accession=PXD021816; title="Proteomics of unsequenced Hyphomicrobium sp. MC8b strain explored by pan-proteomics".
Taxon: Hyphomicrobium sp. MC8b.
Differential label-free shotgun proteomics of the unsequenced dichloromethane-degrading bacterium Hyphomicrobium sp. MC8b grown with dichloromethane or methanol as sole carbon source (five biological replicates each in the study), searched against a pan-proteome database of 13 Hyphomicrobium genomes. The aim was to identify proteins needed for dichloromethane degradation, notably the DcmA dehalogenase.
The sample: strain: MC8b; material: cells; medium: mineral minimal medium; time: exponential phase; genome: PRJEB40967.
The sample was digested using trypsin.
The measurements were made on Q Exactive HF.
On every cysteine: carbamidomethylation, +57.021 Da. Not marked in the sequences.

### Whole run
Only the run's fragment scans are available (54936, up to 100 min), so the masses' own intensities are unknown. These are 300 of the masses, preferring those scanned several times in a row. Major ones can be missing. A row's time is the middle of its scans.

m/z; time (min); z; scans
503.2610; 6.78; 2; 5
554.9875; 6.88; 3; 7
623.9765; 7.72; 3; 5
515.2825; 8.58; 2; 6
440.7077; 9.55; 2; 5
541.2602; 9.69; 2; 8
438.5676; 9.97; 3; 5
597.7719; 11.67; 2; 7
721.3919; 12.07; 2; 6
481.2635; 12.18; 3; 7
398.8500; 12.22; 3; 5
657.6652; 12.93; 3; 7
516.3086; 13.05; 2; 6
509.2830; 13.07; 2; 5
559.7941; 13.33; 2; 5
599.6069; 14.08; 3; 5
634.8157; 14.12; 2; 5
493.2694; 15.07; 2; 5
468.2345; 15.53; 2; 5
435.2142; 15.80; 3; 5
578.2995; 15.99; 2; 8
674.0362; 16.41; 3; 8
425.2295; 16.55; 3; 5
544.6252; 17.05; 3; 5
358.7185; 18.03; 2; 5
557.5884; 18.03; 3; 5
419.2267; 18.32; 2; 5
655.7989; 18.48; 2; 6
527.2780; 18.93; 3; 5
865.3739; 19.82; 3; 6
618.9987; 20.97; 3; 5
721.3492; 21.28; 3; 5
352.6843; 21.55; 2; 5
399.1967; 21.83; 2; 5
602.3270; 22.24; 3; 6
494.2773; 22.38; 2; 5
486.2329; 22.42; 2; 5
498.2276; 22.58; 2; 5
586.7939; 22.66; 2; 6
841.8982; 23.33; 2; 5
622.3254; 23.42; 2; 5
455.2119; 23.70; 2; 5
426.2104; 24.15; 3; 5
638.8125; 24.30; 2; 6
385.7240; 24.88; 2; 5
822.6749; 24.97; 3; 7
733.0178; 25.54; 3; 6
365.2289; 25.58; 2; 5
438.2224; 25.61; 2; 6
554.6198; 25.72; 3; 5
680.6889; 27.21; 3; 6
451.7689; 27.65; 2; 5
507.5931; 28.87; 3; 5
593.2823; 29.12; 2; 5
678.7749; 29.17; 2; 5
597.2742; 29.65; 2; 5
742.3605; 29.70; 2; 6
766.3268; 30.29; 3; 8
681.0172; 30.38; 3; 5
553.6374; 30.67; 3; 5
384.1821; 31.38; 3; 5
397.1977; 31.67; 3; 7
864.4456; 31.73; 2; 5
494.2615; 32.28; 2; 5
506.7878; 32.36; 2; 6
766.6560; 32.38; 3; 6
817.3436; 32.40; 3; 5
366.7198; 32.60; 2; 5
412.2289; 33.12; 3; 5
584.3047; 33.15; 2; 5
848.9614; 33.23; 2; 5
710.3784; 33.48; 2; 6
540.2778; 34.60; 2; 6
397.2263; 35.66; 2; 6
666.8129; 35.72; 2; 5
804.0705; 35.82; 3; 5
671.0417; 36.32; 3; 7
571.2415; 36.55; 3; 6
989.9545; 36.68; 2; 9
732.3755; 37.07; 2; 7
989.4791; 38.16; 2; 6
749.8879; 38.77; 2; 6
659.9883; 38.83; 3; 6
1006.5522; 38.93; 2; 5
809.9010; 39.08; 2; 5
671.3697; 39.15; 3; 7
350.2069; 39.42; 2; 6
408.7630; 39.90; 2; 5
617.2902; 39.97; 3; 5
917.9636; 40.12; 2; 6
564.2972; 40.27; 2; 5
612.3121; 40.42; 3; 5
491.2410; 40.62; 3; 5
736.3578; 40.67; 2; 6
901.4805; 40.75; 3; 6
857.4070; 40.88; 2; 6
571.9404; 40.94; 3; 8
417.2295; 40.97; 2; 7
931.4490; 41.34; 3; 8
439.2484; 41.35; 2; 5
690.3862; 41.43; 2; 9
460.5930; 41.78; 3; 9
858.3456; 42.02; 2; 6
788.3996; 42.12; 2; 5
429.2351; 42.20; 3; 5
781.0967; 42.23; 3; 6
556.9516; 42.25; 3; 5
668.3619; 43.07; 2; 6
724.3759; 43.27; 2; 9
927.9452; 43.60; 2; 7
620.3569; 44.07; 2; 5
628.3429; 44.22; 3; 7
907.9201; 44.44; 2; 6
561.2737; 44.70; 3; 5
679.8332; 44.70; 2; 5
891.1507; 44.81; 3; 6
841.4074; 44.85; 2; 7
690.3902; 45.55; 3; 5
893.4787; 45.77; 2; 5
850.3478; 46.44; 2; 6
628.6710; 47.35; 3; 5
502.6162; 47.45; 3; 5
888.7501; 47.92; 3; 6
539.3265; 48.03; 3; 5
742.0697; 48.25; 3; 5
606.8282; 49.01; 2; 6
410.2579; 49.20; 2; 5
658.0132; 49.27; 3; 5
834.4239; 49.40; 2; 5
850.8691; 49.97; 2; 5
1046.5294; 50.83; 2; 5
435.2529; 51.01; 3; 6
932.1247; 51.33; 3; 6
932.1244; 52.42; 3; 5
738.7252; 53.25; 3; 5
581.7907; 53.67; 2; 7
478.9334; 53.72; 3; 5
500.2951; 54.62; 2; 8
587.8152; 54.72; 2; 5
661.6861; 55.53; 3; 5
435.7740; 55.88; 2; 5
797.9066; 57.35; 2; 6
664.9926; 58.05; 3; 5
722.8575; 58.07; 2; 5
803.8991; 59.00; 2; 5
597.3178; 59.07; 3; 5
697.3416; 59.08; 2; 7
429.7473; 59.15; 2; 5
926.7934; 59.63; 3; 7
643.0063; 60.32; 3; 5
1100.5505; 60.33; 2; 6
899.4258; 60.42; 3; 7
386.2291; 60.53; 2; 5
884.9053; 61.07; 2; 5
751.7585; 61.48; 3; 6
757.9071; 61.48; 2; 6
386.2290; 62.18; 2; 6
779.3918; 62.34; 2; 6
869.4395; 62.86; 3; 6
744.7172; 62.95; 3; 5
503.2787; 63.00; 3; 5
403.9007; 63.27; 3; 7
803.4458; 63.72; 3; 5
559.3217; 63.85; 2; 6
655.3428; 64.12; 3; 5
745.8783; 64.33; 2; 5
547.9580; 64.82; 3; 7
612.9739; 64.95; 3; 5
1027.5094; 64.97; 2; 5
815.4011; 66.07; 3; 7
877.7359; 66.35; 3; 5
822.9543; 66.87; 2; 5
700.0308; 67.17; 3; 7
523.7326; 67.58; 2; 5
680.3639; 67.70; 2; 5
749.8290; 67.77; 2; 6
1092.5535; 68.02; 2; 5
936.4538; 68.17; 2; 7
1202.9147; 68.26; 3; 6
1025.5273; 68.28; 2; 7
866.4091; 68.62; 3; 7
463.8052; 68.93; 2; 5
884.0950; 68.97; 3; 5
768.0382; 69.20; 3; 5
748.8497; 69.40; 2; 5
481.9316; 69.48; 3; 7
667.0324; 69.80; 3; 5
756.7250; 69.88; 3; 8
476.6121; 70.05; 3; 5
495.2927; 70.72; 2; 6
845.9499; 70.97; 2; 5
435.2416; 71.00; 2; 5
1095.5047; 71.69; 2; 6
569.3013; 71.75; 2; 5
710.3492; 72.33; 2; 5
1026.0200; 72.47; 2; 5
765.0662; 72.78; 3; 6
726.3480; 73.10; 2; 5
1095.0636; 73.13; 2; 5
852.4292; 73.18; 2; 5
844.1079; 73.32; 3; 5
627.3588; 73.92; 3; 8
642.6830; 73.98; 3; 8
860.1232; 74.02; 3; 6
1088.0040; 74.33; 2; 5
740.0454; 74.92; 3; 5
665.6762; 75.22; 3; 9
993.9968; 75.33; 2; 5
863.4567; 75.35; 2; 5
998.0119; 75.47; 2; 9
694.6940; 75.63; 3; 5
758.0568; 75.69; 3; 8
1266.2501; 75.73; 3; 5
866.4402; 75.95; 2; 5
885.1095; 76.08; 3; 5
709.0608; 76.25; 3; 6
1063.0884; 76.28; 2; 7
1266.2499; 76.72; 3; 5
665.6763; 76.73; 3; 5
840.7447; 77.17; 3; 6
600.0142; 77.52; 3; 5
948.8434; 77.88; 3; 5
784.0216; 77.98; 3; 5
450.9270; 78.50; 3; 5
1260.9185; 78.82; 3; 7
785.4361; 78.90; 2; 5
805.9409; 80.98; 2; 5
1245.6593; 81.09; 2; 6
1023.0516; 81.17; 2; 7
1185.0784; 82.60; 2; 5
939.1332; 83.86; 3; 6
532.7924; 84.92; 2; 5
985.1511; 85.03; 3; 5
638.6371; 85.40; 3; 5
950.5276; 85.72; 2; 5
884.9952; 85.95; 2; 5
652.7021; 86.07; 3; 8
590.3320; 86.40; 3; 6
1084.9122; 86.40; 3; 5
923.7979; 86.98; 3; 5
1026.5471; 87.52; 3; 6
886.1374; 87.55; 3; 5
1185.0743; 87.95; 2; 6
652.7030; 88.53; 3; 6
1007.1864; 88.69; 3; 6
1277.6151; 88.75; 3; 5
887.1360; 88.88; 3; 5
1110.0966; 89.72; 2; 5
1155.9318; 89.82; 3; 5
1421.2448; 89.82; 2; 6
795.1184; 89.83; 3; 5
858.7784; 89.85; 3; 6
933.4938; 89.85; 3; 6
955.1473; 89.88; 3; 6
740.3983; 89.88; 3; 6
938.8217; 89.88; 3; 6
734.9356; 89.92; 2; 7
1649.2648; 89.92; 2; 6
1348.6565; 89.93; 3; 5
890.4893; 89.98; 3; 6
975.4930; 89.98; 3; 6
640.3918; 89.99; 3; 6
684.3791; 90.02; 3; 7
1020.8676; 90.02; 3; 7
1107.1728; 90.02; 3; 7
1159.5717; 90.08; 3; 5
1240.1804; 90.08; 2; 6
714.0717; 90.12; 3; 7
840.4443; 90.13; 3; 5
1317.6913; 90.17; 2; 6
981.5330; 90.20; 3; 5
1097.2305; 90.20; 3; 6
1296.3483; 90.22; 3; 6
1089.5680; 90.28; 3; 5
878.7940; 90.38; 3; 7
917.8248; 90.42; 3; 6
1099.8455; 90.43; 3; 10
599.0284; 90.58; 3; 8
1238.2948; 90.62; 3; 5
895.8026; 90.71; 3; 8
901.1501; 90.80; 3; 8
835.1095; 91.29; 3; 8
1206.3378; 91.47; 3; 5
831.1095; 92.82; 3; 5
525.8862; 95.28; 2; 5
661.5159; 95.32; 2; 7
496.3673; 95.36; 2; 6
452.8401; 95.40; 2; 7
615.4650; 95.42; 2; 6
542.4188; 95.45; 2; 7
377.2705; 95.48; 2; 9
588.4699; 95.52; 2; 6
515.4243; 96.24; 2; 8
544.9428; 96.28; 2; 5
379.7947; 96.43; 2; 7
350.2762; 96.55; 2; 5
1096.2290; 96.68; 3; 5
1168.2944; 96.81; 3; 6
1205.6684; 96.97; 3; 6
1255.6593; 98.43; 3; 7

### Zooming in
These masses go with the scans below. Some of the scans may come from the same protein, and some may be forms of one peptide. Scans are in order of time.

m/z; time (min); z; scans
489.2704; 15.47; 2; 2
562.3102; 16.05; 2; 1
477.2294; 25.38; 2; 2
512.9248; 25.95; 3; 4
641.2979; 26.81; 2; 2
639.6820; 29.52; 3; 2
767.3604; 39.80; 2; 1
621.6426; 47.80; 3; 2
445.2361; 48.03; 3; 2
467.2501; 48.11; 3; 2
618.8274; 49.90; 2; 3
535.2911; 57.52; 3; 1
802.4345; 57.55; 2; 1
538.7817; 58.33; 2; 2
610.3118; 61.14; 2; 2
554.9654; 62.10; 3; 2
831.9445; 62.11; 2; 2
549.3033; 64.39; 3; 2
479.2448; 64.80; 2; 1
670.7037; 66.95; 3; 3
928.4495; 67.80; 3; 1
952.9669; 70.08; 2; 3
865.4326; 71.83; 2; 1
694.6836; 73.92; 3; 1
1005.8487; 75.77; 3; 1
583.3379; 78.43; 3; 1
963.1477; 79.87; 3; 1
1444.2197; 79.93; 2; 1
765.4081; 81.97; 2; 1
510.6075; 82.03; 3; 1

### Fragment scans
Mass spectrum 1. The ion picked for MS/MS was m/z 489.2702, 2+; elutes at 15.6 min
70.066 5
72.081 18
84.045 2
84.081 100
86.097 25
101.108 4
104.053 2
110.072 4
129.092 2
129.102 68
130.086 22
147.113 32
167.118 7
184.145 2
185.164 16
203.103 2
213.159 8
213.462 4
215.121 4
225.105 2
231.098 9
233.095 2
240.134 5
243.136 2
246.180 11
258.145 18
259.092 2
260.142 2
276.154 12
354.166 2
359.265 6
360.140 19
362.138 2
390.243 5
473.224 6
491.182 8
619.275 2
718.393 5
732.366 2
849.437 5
What each peak is:
147.113  y1 +K
246.180  y2 +V
359.265  y3 +I
718.393  y6 +TEE
849.437  y7 +M
260.142  b2 +KM
619.275  b5 +TEE
129.102  y1-H2O
130.086  y1-NH3
101.108  a1
360.140  internal TEE
362.138  internal MTE
473.224  internal TEEI
491.182  internal MTEE
72.081  imm(V)
84.045  imm(E-H2O)
84.081  imm(K-NH3)
86.097  imm(L/I)
104.053  imm(M)
Putative peptide: KMTEEIVK (prob. 99%)
Source protein: NAD(P) transhydrogenase subunit beta (SAMN04488557_0615, A0A1I7MWV9, Hyphomicrobium facile)

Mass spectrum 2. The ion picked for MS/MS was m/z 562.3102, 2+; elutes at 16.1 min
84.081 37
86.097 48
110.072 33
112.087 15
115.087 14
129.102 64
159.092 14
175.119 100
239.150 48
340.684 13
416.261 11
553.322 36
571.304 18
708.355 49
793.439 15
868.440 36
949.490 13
What each peak is:
175.119  y1 +R
416.261  y3 +IQ
553.322  y4 +H
868.440  y6 +WE
571.304  b4
708.355  b5 +H
949.490  b7 +IQ
239.150  b2-NH3
86.097  imm(L/I)
110.072  imm(H)
112.087  imm(R-NH3)
159.092  imm(W)
Putative peptide: VRWEHIQR (prob. 98%)
Source protein: Two-component system, response regulator RegA (SAMN04488557_0031, A0A1I7MTG7, Hyphomicrobium facile)

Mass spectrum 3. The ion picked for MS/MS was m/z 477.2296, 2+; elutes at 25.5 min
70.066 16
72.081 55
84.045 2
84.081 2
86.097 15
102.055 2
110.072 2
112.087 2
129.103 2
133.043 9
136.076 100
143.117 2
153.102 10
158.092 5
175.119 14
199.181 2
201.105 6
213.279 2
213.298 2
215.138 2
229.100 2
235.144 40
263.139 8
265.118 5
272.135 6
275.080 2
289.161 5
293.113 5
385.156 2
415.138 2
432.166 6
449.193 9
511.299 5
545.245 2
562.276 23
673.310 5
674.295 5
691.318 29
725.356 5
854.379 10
What each peak is:
175.119  y1 +R
289.161  y2 +N
449.193  y3 +C
562.276  y4 +L
691.318  y5 +E
854.379  y6 +Y
263.139  b2 +VY
158.092  y1-NH3
272.135  y2-NH3
432.166  y3-NH3
545.245  y4-NH3
673.310  y5-H2O
674.295  y5-NH3
235.144  a2
265.118  internal YE-CO
275.080  internal CN
293.113  internal YE
72.081  imm(V)
84.045  imm(E-H2O)
86.097  imm(L/I)
102.055  imm(E)
112.087  imm(R-NH3)
133.043  imm(C(cam))
136.076  imm(Y)
Putative peptide: VYELCNR (prob. 99%)
Source protein: Two-component system, response regulator RegA (SAMN04488557_0031, A0A1I7MTG7, Hyphomicrobium facile)

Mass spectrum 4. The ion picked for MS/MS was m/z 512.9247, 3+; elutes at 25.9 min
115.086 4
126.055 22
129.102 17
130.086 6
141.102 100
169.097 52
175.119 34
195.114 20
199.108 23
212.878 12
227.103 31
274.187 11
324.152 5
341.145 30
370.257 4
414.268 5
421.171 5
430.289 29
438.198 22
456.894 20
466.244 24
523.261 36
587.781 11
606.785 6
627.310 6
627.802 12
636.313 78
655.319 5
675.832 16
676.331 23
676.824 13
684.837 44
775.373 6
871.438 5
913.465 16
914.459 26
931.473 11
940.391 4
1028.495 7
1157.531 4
What each peak is:
175.119  y1 +R
274.187  y2 +V
430.289  y3 +R
931.473  y8
466.244  y8++
523.261  y9++ +N
587.781  y10++ +E
636.313  y11++ +P
684.837  y12++ +P
456.894  y12+++
169.097  b2 +AP
913.465  y8-H2O
914.459  y8-NH3
1028.495  y9-NH3
1157.531  y10-NH3
627.310  y11-H2O++
627.802  y11-NH3++
675.832  y12-H2O++
676.331  y12-NH3++
141.102  a2
195.114  internal PP
199.108  internal PE-CO
227.103  internal PE
341.145  internal PEN
438.198  internal PPEN
Putative peptide: APPPENPMSADRVR (prob. 99%)
Source protein: Two-component system, response regulator RegA (SAMN04488557_0031, A0A1I7MTG7, Hyphomicrobium facile)

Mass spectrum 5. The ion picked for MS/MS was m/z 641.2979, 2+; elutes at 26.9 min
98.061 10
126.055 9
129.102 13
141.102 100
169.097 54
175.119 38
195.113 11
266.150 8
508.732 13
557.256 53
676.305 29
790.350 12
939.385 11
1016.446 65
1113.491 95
Compared with scan 4, this peptide measures about 255.17 Da lighter. Shared peaks include scan 4's b2 and y1. Moved by the same mass, divided by the ion's charge: that scan's y8 to 676.305 (y6 here), y11++ to 508.732 (y9++ here), y12++ to 557.256 (y10++ here).
What each peak is:
175.119  y1 +R
676.305  y6
790.350  y7 +N
1016.446  y9 +PE
508.732  y9++
1113.491  y10 +P
557.256  y10++
169.097  b2 +AP
266.150  b3 +P
141.102  a2
195.113  internal PP
Putative peptide: APPPENPMSADR (prob. 90%)
Source protein: Two-component system, response regulator RegA (SAMN04488557_0031, A0A1I7MTG7, Hyphomicrobium facile)

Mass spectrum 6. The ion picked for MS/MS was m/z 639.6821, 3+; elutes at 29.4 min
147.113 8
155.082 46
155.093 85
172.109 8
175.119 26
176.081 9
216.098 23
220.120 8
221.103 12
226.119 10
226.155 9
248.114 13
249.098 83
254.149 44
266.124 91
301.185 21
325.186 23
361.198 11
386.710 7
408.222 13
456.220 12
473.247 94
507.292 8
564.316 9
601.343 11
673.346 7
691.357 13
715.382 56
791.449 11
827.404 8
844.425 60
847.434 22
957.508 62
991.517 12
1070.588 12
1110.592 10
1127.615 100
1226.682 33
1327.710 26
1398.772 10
What each peak is:
175.119  y1 +R
473.247  y4 +PNS
601.343  y5 +K
715.382  y6 +N
844.425  y7 +E
957.508  y8 +I
1070.588  y9 +L
1127.615  y10 +G
564.316  y10++
1226.682  y11 +V
1327.710  y12 +T
1398.772  y13 +A
266.124  b2 +HQ
691.357  b7
847.434  b9 +VG
456.220  y4-NH3
827.404  y7-NH3
1110.592  y10-NH3
248.114  b2-H2O
249.098  b2-NH3
673.346  b7-H2O
386.710  b8-H2O++
155.082  internal PG
226.119  internal QP
226.155  internal KP
254.149  internal PGV
325.186  internal PGVA
Putative peptide: HQPGVATVGLIENKPNSR (prob. 99%)
Source protein: N-carbamoyl-L-amino-acid hydrolase (SAMN04488557_2305, A0A1I7NIA1, Hyphomicrobium facile)

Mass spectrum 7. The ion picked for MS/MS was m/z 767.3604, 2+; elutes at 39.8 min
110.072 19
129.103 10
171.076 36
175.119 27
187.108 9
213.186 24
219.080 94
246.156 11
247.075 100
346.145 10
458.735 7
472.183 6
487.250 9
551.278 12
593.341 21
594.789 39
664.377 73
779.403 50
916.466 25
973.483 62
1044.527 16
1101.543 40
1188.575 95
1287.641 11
What each peak is:
175.119  y1 +R
246.156  y2 +A
593.341  y5 +AYI
664.377  y6 +A
779.403  y7 +D
916.466  y8 +H
458.735  y8++
973.483  y9 +G
487.250  y9++
1044.527  y10 +A
1101.543  y11 +G
551.278  y11++
1188.575  y12 +S
594.789  y12++
1287.641  y13 +V
247.075  b2 +DM
346.145  b3 +V
472.183  b5-H2O
219.080  a2
187.108  internal VS
110.072  imm(H)
Putative peptide: DMVSGAGHDAAYIAR (prob. 99%)
Source protein: N-carbamoyl-L-amino-acid hydrolase (SAMN04488557_2305, A0A1I7NIA1, Hyphomicrobium facile)

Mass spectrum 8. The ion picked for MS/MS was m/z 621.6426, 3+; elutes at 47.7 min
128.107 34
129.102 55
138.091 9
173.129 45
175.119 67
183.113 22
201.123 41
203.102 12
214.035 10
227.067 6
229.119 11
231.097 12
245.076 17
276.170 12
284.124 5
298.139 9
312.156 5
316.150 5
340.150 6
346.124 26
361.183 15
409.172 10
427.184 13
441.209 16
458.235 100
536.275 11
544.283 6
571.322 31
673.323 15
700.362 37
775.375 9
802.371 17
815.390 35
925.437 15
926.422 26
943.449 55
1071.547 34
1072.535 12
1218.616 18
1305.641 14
What each peak is:
175.119  y1 +R
361.183  y3 +AD
458.235  y4 +P
571.322  y5 +L
700.362  y6 +E
815.390  y7 +D
943.449  y8 +Q
1071.547  y9 +K
536.275  y9++
1218.616  y10 +F
1305.641  y11 +S
201.123  b2 +VT
441.209  y4-NH3
925.437  y8-H2O
926.422  y8-NH3
183.113  b2-H2O
312.156  b3-H2O
427.184  b4-H2O
173.129  a2
203.102  internal TE-CO
227.067  internal ED-H2O
229.119  internal DL
231.097  internal TE
245.076  internal ED
276.170  internal FK
284.124  internal PAD
298.139  internal DLS-H2O
316.150  internal DLS
346.124  internal TED
Putative peptide: VTEDLSFKQDELPADR (prob. 99%)
Source protein: Two-component system, response regulator RegA (SAMN04488557_0031, A0A1I7MTG7, Hyphomicrobium facile)

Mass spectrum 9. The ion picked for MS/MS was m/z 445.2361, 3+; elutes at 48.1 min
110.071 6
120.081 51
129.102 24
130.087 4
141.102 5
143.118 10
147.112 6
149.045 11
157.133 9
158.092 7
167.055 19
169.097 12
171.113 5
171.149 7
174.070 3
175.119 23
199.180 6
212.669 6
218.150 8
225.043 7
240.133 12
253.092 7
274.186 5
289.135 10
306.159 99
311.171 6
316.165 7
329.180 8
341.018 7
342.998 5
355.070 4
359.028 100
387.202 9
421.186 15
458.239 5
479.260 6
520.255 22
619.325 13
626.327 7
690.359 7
What each peak is:
175.119  y1 +R
306.159  y2 +M
421.186  y3 +D
520.255  y4 +V
619.325  y5 +V
690.359  y6 +A
329.180  b3 +EKA
158.092  y1-NH3
289.135  y2-NH3
240.133  b2-H2O
311.171  b3-H2O
479.260  b5-H2O
626.327  b6-H2O
141.102  internal AP-CO
143.118  internal AV-CO
169.097  internal AP
171.113  internal AV
316.165  internal PAF
387.202  internal APAF
120.081  imm(F)
Putative peptide: EKAPAFAVVDMR (prob. 99%)
Source protein: Two-component system, response regulator RegA (SAMN04488557_0031, A0A1I7MTG7, Hyphomicrobium facile)

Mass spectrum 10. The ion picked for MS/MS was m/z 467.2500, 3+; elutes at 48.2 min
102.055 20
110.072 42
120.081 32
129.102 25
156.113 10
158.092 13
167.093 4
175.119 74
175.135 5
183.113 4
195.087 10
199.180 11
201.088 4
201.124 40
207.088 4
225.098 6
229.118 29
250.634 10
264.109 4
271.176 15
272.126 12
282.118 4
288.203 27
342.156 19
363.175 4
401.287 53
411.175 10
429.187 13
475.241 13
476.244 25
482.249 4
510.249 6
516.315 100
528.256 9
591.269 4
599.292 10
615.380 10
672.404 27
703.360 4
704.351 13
What each peak is:
175.119  y1 +R
288.203  y2 +I
401.287  y3 +L
516.315  y4 +D
615.380  y5 +V
672.404  y6 +G
342.156  b3 +FGH
429.187  b4 +S
528.256  b5 +V
599.292  b6 +A
158.092  y1-NH3
271.176  y2-NH3
411.175  b4-H2O
510.249  b5-H2O
167.093  internal GH-CO
195.087  internal GH
201.088  internal AE
201.124  internal DL-CO
207.088  internal HS-H2O
225.098  internal HS
229.118  internal DL
264.109  internal GHS-H2O
272.126  internal GVD
282.118  internal GHS
102.055  imm(E)
110.072  imm(H)
120.081  imm(F)
Putative peptide: FGHSVAEGVDLIR (prob. 99%)
Source protein: Two-component system, response regulator RegA (SAMN04488557_0031, A0A1I7MTG7, Hyphomicrobium facile)

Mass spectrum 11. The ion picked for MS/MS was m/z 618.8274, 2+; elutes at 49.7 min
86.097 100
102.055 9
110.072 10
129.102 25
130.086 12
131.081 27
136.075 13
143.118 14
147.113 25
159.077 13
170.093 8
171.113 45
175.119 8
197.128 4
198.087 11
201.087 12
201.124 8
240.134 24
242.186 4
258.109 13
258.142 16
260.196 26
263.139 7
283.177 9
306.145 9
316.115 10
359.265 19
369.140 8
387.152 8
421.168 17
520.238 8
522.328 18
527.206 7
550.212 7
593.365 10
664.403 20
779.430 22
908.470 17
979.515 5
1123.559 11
What each peak is:
147.113  y1 +K
260.196  y2 +L
359.265  y3 +V
522.328  y4 +Y
593.365  y5 +A
664.403  y6 +A
779.430  y7 +D
908.470  y8 +E
979.515  y9 +A
1123.559  y11 +GS
171.113  b2 +IG
258.142  b3 +S
129.102  y1-H2O
130.086  y1-NH3
242.186  y2-H2O
240.134  b3-H2O
143.118  a2
131.081  internal SA-CO
159.077  internal SA
201.087  internal AE
258.109  internal DAA
263.139  internal YV
306.145  internal AAY
316.115  internal AED
387.152  internal AEDA
421.168  internal DAAY
86.097  imm(L/I)
102.055  imm(E)
136.075  imm(Y)
Putative peptide: IGSAEDAAYVLK (prob. 99%)
Source protein: a variant or close relative of NAD(P) transhydrogenase subunit beta (SAMN04488557_0615, A0A1I7MWV9, Hyphomicrobium facile)

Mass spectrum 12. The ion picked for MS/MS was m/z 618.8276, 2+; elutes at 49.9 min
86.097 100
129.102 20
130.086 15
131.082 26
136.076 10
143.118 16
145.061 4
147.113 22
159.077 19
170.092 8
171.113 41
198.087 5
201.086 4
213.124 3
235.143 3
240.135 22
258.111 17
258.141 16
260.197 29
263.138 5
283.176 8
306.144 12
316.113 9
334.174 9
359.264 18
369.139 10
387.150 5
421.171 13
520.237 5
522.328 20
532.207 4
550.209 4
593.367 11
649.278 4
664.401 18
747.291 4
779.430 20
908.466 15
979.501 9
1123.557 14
The same precursor as scan 11 and at about the same time. Shared peaks include that scan's y3, y4, y5, y6, y7, y8, y9 and y11.
What each peak is:
147.113  y1 +K
260.197  y2 +L
359.264  y3 +V
522.328  y4 +Y
593.367  y5 +A
664.401  y6 +A
779.430  y7 +D
908.466  y8 +E
979.501  y9 +A
1123.557  y11 +GS
171.113  b2 +IG
258.141  b3 +S
129.102  y1-H2O
130.086  y1-NH3
240.135  b3-H2O
143.118  a2
131.082  internal SA-CO
145.061  internal GS
159.077  internal SA
201.086  internal AE
235.143  internal YV-CO
263.138  internal YV
306.144  internal AAY
316.113  internal AED
334.174  internal AYV
387.150  internal AEDA
421.171  internal DAAY
86.097  imm(L/I)
136.076  imm(Y)
Putative peptide: IGSAEDAAYVLK (prob. 99%)
Source protein: a variant or close relative of NAD(P) transhydrogenase subunit beta (SAMN04488557_0615, A0A1I7MWV9, Hyphomicrobium facile)

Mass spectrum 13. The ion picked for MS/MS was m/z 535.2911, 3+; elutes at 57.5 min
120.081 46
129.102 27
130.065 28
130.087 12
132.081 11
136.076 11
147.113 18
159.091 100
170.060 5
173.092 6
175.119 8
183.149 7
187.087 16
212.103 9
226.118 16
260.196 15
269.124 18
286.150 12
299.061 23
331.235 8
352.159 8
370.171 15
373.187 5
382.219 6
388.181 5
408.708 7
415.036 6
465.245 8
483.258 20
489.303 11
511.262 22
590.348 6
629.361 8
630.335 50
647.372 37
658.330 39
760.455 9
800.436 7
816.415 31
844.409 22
What each peak is:
147.113  y1 +K
260.196  y2 +L
331.235  y3 +A
489.303  y5 +GT
590.348  y6 +T
647.372  y7 +G
760.455  y8 +I
286.150  b2 +ER
511.262  b4 +PQ
658.330  b5 +F
844.409  b6 +W
129.102  y1-H2O
130.087  y1-NH3
629.361  y7-H2O
269.124  b2-NH3
630.335  a5
816.415  a6
173.092  internal TA
226.118  internal PQ
373.187  internal PQF
382.219  internal RPQ
120.081  imm(F)
159.091  imm(W)
Putative peptide: ERPQFWIGTGTALK (prob. 99%)
Source protein: Predicted lactoylglutathione lyase (SAMN04488557_3290, A0A1I7NSN3, Hyphomicrobium facile)

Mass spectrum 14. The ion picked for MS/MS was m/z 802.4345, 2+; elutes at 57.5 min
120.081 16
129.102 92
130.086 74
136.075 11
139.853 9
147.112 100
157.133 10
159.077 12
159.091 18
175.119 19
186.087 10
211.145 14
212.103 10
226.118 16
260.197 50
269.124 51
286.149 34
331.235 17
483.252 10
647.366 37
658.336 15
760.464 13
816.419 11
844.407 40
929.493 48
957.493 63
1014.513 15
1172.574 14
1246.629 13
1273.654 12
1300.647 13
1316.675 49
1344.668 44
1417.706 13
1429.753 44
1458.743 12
The same neutral mass as scan 13, in a different charge state and at about the same time. Shared peaks include scan 13's b2, b5, b6, y1, y2, y3, y7 and y8.
What each peak is:
147.112  y1 +K
260.197  y2 +L
331.235  y3 +A
647.366  y7
760.464  y8 +I
286.149  b2 +ER
658.336  b5 +PQF
844.407  b6 +W
957.493  b7 +I
1014.513  b8 +G
1172.574  b10 +TG
1273.654  b11 +T
1344.668  b12 +A
129.102  y1-H2O
130.086  y1-NH3
929.493  y9-NH3
269.124  b2-NH3
816.419  a6
1316.675  a12
159.077  internal GT
226.118  internal PQ
120.081  imm(F)
159.091  imm(W)
Putative peptide: ERPQFWIGTGTALK (prob. 99%)
Source protein: Predicted lactoylglutathione lyase (SAMN04488557_3290, A0A1I7NSN3, Hyphomicrobium facile)

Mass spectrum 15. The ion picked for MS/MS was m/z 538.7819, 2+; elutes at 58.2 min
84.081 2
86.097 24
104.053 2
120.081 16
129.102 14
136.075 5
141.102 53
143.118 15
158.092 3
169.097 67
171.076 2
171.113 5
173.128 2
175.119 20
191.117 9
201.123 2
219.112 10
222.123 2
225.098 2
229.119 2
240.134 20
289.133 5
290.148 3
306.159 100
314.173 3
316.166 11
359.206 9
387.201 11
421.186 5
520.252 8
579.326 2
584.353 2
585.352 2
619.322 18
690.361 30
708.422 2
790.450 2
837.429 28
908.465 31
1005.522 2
Against scan 9, this peptide measures about 257.14 Da lighter. Recurring here: that scan's y1, y2, y3, y4, y5 and y6.
What each peak is:
175.119  y1 +R
306.159  y2 +M
421.186  y3 +D
520.252  y4 +V
619.322  y5 +V
690.361  y6 +A
837.429  y7 +F
908.465  y8 +A
1005.522  y9 +P
169.097  b2 +AP
240.134  b3 +A
387.201  b4 +F
158.092  y1-NH3
289.133  y2-NH3
222.123  b3-H2O
141.102  a2
359.206  a4
143.118  internal AV-CO
171.113  internal AV
191.117  internal AF-CO
219.112  internal AF
290.148  internal AFA
314.173  internal VVD
316.166  internal PAF
104.053  imm(M)
120.081  imm(F)
Putative peptide: APAFAVVDMR (prob. 99%)
Source protein: Two-component system, response regulator RegA (SAMN04488557_0031, A0A1I7MTG7, Hyphomicrobium facile)

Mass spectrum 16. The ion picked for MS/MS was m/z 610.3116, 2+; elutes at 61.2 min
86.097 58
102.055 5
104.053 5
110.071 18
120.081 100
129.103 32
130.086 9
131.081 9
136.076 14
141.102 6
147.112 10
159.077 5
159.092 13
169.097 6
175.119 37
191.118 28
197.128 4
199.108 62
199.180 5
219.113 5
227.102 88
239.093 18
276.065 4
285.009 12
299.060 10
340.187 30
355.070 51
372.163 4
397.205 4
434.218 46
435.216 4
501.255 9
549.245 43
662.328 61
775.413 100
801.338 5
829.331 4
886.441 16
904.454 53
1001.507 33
What each peak is:
175.119  y1 +R
434.218  y3 +CV
549.245  y4 +D
662.328  y5 +I
775.413  y6 +L
904.454  y7 +E
1001.507  y8 +P
501.255  y8++
219.113  b2 +FA
886.441  y7-H2O
191.118  a2
141.102  internal AP-CO
169.097  internal AP
199.108  internal PE-CO
227.102  internal PE
276.065  internal DC
340.187  internal PEL
86.097  imm(L/I)
102.055  imm(E)
120.081  imm(F)
Putative peptide: FAPELIDCVR (prob. 99%)
Source protein: N-carbamoyl-L-amino-acid hydrolase (SAMN04488557_2305, A0A1I7NIA1, Hyphomicrobium facile)

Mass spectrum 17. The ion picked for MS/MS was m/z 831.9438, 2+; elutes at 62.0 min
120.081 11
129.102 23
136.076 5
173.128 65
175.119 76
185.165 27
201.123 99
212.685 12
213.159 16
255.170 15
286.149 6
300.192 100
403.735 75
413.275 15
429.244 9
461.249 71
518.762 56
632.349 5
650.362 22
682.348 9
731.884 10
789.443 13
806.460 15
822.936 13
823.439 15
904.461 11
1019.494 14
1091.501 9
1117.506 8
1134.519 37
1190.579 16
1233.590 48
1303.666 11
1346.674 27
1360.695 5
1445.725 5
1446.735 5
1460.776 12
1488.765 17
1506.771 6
What each peak is:
175.119  y1 +R
650.362  y5
806.460  y6 +R
461.249  y7++ +D
518.762  y8++ +D
682.348  y11++ +IVD
731.884  y12++ +V
201.123  b2 +SL
300.192  b3 +V
413.275  b4 +I
1360.695  b12
1488.765  b13 +Q
286.149  y2-NH3
632.349  y5-H2O
789.443  y6-NH3
904.461  y7-NH3
1019.494  y8-NH3
1134.519  y9-NH3
1233.590  y10-NH3
1346.674  y11-NH3
1445.725  y12-NH3
173.128  a2
1460.776  a13
822.936  precursor-H2O++
185.165  internal LV-CO
213.159  internal LV
120.081  imm(F)
823.439  precursor-H2O++ isotope
1446.735  y12-NH3 isotope
Putative peptide: SLVIVDDDRSFLQR (prob. 99%)
Source protein: Two-component system, response regulator RegA (SAMN04488557_0031, A0A1I7MTG7, Hyphomicrobium facile)

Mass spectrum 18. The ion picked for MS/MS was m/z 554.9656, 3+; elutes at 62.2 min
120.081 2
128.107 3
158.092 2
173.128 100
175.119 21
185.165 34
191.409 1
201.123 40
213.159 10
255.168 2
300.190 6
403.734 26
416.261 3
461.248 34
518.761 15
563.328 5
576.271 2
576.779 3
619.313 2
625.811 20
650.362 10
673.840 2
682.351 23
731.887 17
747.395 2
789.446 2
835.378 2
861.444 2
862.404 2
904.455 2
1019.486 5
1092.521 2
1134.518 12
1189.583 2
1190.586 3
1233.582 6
Same neutral mass as scan 17, at another charge and at about the same time. Shared peaks include scan 17's b2, b3, y1, y5, y7++, y8++, y11++ and y12++.
What each peak is:
175.119  y1 +R
416.261  y3 +LQ
563.328  y4 +F
650.362  y5 +S
403.734  y6++ +R
461.248  y7++ +D
518.761  y8++ +D
576.271  y9++ +D
625.811  y10++ +V
682.351  y11++ +I
731.887  y12++ +V
201.123  b2 +SL
300.190  b3 +V
158.092  y1-NH3
904.455  y7-NH3
1019.486  y8-NH3
1134.518  y9-NH3
1233.582  y10-NH3
673.840  y11-NH3++
173.128  a2
185.165  internal LV-CO
213.159  internal LV
120.081  imm(F)
Putative peptide: SLVIVDDDRSFLQR (prob. 99%)
Source protein: Two-component system, response regulator RegA (SAMN04488557_0031, A0A1I7MTG7, Hyphomicrobium facile)

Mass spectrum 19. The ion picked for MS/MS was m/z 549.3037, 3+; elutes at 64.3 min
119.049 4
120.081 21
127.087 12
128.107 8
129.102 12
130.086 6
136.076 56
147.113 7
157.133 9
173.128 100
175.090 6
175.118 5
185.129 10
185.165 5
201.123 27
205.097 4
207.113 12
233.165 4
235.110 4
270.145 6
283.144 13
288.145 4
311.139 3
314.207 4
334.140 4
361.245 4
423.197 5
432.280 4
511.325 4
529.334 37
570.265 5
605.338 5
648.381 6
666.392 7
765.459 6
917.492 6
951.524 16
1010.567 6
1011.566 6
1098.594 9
What each peak is:
147.113  y1 +K
361.245  y3 +TL
432.280  y4 +A
529.334  y5 +P
666.392  y6 +H
765.459  y7 +V
951.524  y9 +GE
1098.594  y10 +F
201.123  b2 +TV
314.207  b3 +L
129.102  y1-H2O
130.086  y1-NH3
511.325  y5-H2O
648.381  y6-H2O
173.128  a2
157.133  internal LA-CO
185.129  internal LA
205.097  internal FG
270.145  internal PAT
283.144  internal YF-CO
311.139  internal YF
334.140  internal FGE
423.197  internal GEVH
120.081  imm(F)
136.076  imm(Y)
Putative peptide: TVLAYFGEVHPATLK (prob. 99%)

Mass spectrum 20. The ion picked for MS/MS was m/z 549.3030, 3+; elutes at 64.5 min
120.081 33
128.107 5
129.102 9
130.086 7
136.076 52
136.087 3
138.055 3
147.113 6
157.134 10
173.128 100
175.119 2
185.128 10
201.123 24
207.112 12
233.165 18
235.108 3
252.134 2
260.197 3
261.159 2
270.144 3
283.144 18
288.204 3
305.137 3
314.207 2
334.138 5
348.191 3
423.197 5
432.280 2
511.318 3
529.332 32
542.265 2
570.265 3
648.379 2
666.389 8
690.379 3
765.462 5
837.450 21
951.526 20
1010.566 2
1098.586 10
Same precursor as scan 19 and at about the same time. Recurring here: scan 19's b3, y1, y4, y5, y6, y7, y9 and y10.
What each peak is:
147.113  y1 +K
260.197  y2 +L
432.280  y4 +AT
529.332  y5 +P
666.389  y6 +H
765.462  y7 +V
951.526  y9 +GE
1098.586  y10 +F
201.123  b2 +TV
314.207  b3 +L
129.102  y1-H2O
130.086  y1-NH3
511.318  y5-H2O
648.379  y6-H2O
173.128  a2
157.134  internal LA-CO
185.128  internal LA
207.112  internal AY-CO
235.108  internal AY
252.134  internal PAT-H2O
270.144  internal PAT
334.138  internal FGE
348.191  internal LAY
423.197  internal GEVH
120.081  imm(F)
136.076  imm(Y)
Putative peptide: TVLAYFGEVHPATLK (prob. 99%)

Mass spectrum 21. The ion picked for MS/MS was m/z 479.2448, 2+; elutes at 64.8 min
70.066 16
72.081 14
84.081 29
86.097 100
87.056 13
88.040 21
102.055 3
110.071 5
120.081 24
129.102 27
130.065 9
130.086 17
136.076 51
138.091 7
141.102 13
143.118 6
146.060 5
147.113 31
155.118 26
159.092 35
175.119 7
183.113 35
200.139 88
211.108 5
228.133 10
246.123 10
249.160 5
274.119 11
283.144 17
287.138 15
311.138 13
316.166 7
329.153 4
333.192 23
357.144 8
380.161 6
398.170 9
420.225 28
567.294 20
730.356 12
What each peak is:
147.113  y1 +K
333.192  y2 +W
420.225  y3 +S
567.294  y4 +F
730.356  y5 +Y
228.133  b2 +NL
129.102  y1-H2O
130.086  y1-NH3
316.166  y2-NH3
211.108  b2-NH3
87.056  a1
200.139  a2
246.123  internal SW-CO
274.119  internal SW
283.144  internal YF-CO
311.138  internal YF
380.161  internal YFS-H2O
398.170  internal YFS
84.081  imm(K-NH3)
86.097  imm(L/I)
120.081  imm(F)
136.076  imm(Y)
159.092  imm(W)
Putative peptide: NLYFSWK (prob. 99%)
Source protein: Uncharacterized protein (SAMN04488557_1125, A0A1I7N2Y4, Hyphomicrobium facile)

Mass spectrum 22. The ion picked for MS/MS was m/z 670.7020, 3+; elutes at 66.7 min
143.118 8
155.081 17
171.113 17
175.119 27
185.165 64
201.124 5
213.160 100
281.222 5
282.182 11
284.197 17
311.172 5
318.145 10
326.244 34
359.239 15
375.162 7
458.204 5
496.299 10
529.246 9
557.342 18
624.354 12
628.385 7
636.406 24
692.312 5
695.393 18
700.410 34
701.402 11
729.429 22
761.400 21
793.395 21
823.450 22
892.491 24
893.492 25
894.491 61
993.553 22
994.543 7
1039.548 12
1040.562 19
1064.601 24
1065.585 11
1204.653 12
What each peak is:
175.119  y1 +R
359.239  y3 +AL
496.299  y4 +H
624.354  y5 +Q
695.393  y6 +A
823.450  y7 +Q
894.491  y8 +A
993.553  y9 +V
1064.601  y10 +A
793.395  y15++
213.160  b2 +VI
326.244  b3 +I
1204.653  y12-CH4SO
761.400  y15-CH4SO++
185.165  a2
143.118  internal AV-CO
155.081  internal PG
171.113  internal AV
318.145  internal PGY
Putative peptide: VIIVPGYGM[Oxidation]AVAQAQHALR (prob. 98%)
Source protein: NAD(P) transhydrogenase subunit beta (SAMN04488557_0615, A0A1I7MWV9, Hyphomicrobium facile)
Probable second peptide in the scan: VSIFYTAPTAIR (2+), giving y5 557.342, y7 729.429, y8 892.491, y9 1039.548

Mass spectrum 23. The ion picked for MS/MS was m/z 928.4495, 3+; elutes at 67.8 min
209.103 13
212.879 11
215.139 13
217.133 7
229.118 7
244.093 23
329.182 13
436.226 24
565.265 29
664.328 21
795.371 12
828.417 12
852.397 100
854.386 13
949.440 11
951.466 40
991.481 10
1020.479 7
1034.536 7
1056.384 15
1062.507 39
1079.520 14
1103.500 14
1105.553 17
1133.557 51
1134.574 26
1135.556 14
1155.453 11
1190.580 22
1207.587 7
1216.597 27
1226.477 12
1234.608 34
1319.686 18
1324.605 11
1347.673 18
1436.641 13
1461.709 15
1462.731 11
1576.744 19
What each peak is: no ion series assigned
Putative peptide: no confident match

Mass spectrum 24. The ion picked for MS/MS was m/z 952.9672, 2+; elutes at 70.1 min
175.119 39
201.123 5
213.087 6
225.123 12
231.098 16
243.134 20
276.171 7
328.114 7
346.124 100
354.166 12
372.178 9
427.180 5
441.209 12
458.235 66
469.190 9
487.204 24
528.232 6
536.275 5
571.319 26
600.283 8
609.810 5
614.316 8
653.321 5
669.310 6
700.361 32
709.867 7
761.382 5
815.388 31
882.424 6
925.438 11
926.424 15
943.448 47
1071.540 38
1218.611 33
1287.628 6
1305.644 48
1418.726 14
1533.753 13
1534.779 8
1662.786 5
Relative to scan 8, the neutral mass is about 42.01 Da heavier. The peaks in common include scan 8's y5, y6, y7, y8, y9, y9++, y10 and y11. Shifted by that mass: scan 8's b2 to 243.134.
What each peak is:
175.119  y1 +R
458.235  y4 +PAD
571.319  y5 +L
700.361  y6 +E
815.388  y7 +D
943.448  y8 +Q
1071.540  y9 +K
536.275  y9++
1218.611  y10 +F
609.810  y10++
1305.644  y11 +S
653.321  y11++
1418.726  y12 +L
709.867  y12++
1533.753  y13 +D
1662.786  y14 +E
882.424  y15++ +T
243.134  b2 +[Acetyl]-VT
372.178  b3 +E
487.204  b4 +D
600.283  b5 +L
441.209  y4-NH3
925.438  y8-H2O
926.424  y8-NH3
1287.628  y11-H2O
225.123  b2-H2O
354.166  b3-H2O
469.190  b4-H2O
669.310  b6-H2O
201.123  internal LS
213.087  internal TE-H2O
231.098  internal TE
276.171  internal FK
328.114  internal TED-H2O
346.124  internal TED
Putative peptide: [Acetyl]-VTEDLSFKQDELPADR (prob. 99%)
Source protein: Two-component system, response regulator RegA (SAMN04488557_0031, A0A1I7MTG7, Hyphomicrobium facile)

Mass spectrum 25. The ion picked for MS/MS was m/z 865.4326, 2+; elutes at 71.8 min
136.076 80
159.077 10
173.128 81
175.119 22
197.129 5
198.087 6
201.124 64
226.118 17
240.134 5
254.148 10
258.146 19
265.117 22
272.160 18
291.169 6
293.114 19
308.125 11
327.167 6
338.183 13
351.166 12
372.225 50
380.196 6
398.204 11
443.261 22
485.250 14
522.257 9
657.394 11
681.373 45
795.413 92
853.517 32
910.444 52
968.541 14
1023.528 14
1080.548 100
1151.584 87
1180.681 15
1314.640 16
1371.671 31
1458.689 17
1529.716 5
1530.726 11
What each peak is:
175.119  y1 +R
338.183  y2 +Y
485.250  y3 +F
681.373  y5 +PV
795.413  y6 +N
910.444  y7 +D
1023.528  y8 +I
1080.548  y9 +G
1151.584  y10 +A
1314.640  y11 +Y
1371.671  y12 +G
1458.689  y13 +S
201.124  b2 +SL
272.160  b3 +A
254.148  b3-H2O
398.204  b5-H2O
173.128  a2
159.077  internal AS
197.129  internal PV
308.125  internal SGY
136.076  imm(Y)
Putative peptide: SLASGYAGIDNPVFYR (prob. 99%)
Source protein: NAD(P) transhydrogenase subunit beta (SAMN04488557_0615, A0A1I7MWV9, Hyphomicrobium facile)

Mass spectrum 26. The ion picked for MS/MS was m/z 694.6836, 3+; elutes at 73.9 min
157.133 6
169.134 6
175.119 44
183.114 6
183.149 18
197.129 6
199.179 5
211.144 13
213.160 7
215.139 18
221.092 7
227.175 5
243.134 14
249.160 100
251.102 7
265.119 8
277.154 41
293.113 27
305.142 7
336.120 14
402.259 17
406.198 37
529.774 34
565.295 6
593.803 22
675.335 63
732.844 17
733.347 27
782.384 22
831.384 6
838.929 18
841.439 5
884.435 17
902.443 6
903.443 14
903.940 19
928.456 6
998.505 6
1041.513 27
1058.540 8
What each peak is:
175.119  y1 +R
402.259  y3 +AR
1058.540  y9
529.774  y9++
565.295  y10++ +A
593.803  y11++ +G
675.335  y12++ +Y
732.844  y13++ +D
782.384  y14++ +V
838.929  y15++ +L
903.443  y16++ +E
277.154  b2 +LY
406.198  b3 +E
831.384  y7-NH3
1041.513  y9-NH3
249.160  a2
183.149  internal PL-CO
211.144  internal PL
213.160  internal LV
215.139  internal EL-CO
221.092  internal YG
243.134  internal EL
265.119  internal YE-CO
293.113  internal YE
336.120  internal DYG
733.347  y13++ isotope
903.940  y16++ isotope
Putative peptide: LYELVDYGAPLMAEDARR (prob. 99%)
Source protein: Pimeloyl-ACP methyl ester carboxylesterase (SAMN04488557_0205, A0A1I7MTZ6, Hyphomicrobium facile)

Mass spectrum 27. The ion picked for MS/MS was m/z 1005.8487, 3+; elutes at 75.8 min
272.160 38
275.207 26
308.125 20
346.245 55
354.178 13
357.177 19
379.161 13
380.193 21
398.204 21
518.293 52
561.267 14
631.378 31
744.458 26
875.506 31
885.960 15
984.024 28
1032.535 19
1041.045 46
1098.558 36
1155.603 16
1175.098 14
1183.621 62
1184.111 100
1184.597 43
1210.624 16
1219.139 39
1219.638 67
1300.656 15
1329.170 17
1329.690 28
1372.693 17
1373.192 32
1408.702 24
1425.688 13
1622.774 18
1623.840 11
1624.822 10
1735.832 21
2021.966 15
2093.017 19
What each peak is: no ion series assigned
Putative peptide: no peptide assigned

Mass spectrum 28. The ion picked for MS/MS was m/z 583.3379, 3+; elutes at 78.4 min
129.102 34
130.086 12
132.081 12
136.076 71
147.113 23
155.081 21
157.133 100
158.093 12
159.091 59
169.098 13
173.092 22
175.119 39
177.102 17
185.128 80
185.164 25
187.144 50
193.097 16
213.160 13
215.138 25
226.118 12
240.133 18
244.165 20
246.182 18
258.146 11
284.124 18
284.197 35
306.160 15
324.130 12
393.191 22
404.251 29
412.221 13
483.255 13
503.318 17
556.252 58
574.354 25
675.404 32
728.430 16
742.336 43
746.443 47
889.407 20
What each peak is:
147.113  y1 +K
246.182  y2 +V
404.251  y4 +SA
503.318  y5 +V
574.354  y6 +A
675.404  y7 +T
746.443  y8 +A
185.128  b2 +AI
284.197  b3 +V
129.102  y1-H2O
130.086  y1-NH3
728.430  y8-H2O
157.133  a2
155.081  internal AT-H2O
173.092  internal AT
185.164  internal IV-CO
187.144  internal LT-CO
213.160  internal IV
215.138  internal LT
240.133  internal AVS-H2O
258.146  internal AVS
136.076  imm(Y)
Putative peptide: AIVLTGYGNIATAVSAVK (prob. 99%)
Source protein: Two-component system, response regulator RegA (SAMN04488557_0031, A0A1I7MTG7, Hyphomicrobium facile)

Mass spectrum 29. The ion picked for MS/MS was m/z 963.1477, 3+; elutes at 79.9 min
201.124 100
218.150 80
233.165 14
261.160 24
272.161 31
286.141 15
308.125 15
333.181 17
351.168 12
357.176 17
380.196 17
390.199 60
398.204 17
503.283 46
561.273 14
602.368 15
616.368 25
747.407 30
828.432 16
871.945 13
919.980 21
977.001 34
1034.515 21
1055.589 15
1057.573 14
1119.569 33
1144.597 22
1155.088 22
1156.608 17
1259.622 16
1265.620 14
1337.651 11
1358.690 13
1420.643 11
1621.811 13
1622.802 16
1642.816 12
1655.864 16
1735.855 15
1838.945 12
What each peak is: no ion series assigned
Putative peptide: unknown

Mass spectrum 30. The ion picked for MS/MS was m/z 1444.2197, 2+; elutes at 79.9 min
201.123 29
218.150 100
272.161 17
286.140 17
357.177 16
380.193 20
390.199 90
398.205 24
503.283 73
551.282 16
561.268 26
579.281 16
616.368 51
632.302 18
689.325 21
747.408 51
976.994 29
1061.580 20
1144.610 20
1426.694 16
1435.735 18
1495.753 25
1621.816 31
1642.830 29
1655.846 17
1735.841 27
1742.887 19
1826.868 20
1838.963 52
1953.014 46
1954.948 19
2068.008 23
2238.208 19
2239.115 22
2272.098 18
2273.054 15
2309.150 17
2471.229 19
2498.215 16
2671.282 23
What each peak is: no ion series assigned
Putative peptide: no reliable match

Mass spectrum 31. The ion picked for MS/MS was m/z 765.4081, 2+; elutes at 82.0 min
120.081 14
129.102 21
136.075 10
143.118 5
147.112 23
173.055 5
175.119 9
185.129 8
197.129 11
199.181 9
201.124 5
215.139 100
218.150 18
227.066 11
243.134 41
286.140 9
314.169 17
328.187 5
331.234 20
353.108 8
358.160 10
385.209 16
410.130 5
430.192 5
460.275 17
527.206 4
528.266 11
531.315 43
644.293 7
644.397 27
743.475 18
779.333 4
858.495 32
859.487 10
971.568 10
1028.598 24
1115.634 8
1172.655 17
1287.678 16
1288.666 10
What each peak is:
147.112  y1 +K
218.150  y2 +A
331.234  y3 +L
460.275  y4 +E
531.315  y5 +A
644.397  y6 +I
743.475  y7 +V
858.495  y8 +D
971.568  y9 +L
1028.598  y10 +G
1115.634  y11 +S
1172.655  y12 +G
1287.678  y13 +D
243.134  b2 +LE
358.160  b3 +D
129.102  y1-H2O
201.124  y2-NH3
215.139  a2
173.055  internal DG
185.129  internal IA
286.140  internal GLD
314.169  internal IAE
328.187  internal LDV
385.209  internal GLDV
Putative peptide: LEDGSGLDVIAELAK (prob. 99%)
Source protein: Two-component system, response regulator RegA (SAMN04488557_0031, A0A1I7MTG7, Hyphomicrobium facile)

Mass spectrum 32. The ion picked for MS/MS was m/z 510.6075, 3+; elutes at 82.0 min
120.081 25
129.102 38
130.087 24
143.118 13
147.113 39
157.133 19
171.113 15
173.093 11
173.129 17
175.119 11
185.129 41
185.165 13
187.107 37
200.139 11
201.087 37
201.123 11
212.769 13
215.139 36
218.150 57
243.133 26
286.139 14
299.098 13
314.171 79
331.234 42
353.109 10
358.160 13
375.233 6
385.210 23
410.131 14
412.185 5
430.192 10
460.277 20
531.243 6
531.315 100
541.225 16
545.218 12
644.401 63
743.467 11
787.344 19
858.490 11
The same neutral mass as scan 31, in a different charge state and at about the same time. Shared peaks include scan 31's y1, y2, y3, y4, y5, y6, y7 and y8.
What each peak is:
147.113  y1 +K
218.150  y2 +A
331.234  y3 +L
460.277  y4 +E
531.315  y5 +A
644.401  y6 +I
743.467  y7 +V
858.490  y8 +D
243.133  b2 +LE
358.160  b3 +D
787.344  b8
129.102  y1-H2O
130.087  y1-NH3
200.139  y2-H2O
201.123  y2-NH3
541.225  b6-H2O
215.139  a2
143.118  internal GL-CO
157.133  internal IA-CO
171.113  internal GL
173.093  internal AE-CO
185.129  internal IA
201.087  internal AE
286.139  internal GLD
314.171  internal IAE
385.210  internal GLDV
Putative peptide: LEDGSGLDVIAELAK (prob. 99%)
Source protein: Two-component system, response regulator RegA (SAMN04488557_0031, A0A1I7MTG7, Hyphomicrobium facile)

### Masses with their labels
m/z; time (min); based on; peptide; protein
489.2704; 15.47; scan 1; KMTEEIVK; NAD(P) transhydrogenase subunit beta (A0A1I7MWV9)
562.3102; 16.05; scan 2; VRWEHIQR; Two-component system, response regulator RegA (A0A1I7MTG7)
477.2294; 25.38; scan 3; VYELCNR; Two-component system, response regulator RegA (A0A1I7MTG7)
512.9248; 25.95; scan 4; APPPENPMSADRVR; Two-component system, response regulator RegA (A0A1I7MTG7)
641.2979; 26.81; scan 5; APPPENPMSADR; Two-component system, response regulator RegA (A0A1I7MTG7)
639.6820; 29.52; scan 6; HQPGVATVGLIENKPNSR; N-carbamoyl-L-amino-acid hydrolase (A0A1I7NIA1)
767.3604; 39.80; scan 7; DMVSGAGHDAAYIAR; N-carbamoyl-L-amino-acid hydrolase (A0A1I7NIA1)
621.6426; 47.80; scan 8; VTEDLSFKQDELPADR; Two-component system, response regulator RegA (A0A1I7MTG7)
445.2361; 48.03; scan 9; EKAPAFAVVDMR; Two-component system, response regulator RegA (A0A1I7MTG7)
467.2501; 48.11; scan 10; FGHSVAEGVDLIR; Two-component system, response regulator RegA (A0A1I7MTG7)
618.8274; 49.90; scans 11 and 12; IGSAEDAAYVLK; a variant or close relative of NAD(P) transhydrogenase subunit beta (A0A1I7MWV9)
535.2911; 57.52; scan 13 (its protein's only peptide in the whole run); ERPQFWIGTGTALK; Predicted lactoylglutathione lyase (A0A1I7NSN3) (rests on one peptide)
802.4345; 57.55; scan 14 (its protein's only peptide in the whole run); ERPQFWIGTGTALK; Predicted lactoylglutathione lyase (A0A1I7NSN3) (rests on one peptide)
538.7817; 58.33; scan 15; APAFAVVDMR; Two-component system, response regulator RegA (A0A1I7MTG7)
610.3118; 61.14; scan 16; FAPELIDCVR; N-carbamoyl-L-amino-acid hydrolase (A0A1I7NIA1)
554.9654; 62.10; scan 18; SLVIVDDDRSFLQR; Two-component system, response regulator RegA (A0A1I7MTG7)
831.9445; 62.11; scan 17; SLVIVDDDRSFLQR; Two-component system, response regulator RegA (A0A1I7MTG7)
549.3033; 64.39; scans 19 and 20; TVLAYFGEVHPATLK; -
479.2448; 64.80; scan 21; NLYFSWK; Uncharacterized protein (A0A1I7N2Y4)
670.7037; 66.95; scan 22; VIIVPGYGM[Oxidation]AVAQAQHALR; NAD(P) transhydrogenase subunit beta (A0A1I7MWV9)
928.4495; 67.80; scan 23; unknown; -
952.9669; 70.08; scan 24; [Acetyl]-VTEDLSFKQDELPADR; Two-component system, response regulator RegA (A0A1I7MTG7)
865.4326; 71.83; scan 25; SLASGYAGIDNPVFYR; NAD(P) transhydrogenase subunit beta (A0A1I7MWV9)
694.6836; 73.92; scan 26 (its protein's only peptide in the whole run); LYELVDYGAPLMAEDARR; Pimeloyl-ACP methyl ester carboxylesterase (A0A1I7MTZ6) (rests on one peptide)
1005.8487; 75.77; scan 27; unknown; -
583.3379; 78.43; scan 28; AIVLTGYGNIATAVSAVK; Two-component system, response regulator RegA (A0A1I7MTG7)
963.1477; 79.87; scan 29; unknown; -
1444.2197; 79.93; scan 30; unknown; -
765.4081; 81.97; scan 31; LEDGSGLDVIAELAK; Two-component system, response regulator RegA (A0A1I7MTG7)
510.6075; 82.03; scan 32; LEDGSGLDVIAELAK; Two-component system, response regulator RegA (A0A1I7MTG7)

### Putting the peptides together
- Scans 1, 11, 12, 22 and 25: 4 peptides of NAD(P) transhydrogenase subunit beta (SAMN04488557_0615, A0A1I7MWV9, Hyphomicrobium facile) or of its close relatives.
- Scans 2, 3, 4, 5, 8, 9, 10, 15, 17, 18, 24, 28, 31 and 32: 11 peptides of Two-component system, response regulator RegA (SAMN04488557_0031, A0A1I7MTG7, Hyphomicrobium facile). These scans cover residues 2-31, 45-84, 91-108 and 136-162 of its 188 residues.
- Scans 6, 7 and 16: 3 peptides of N-carbamoyl-L-amino-acid hydrolase (SAMN04488557_2305, A0A1I7NIA1, Hyphomicrobium facile). These scans cover residues 257-274, 330-339 and 351-365 of its 417 residues.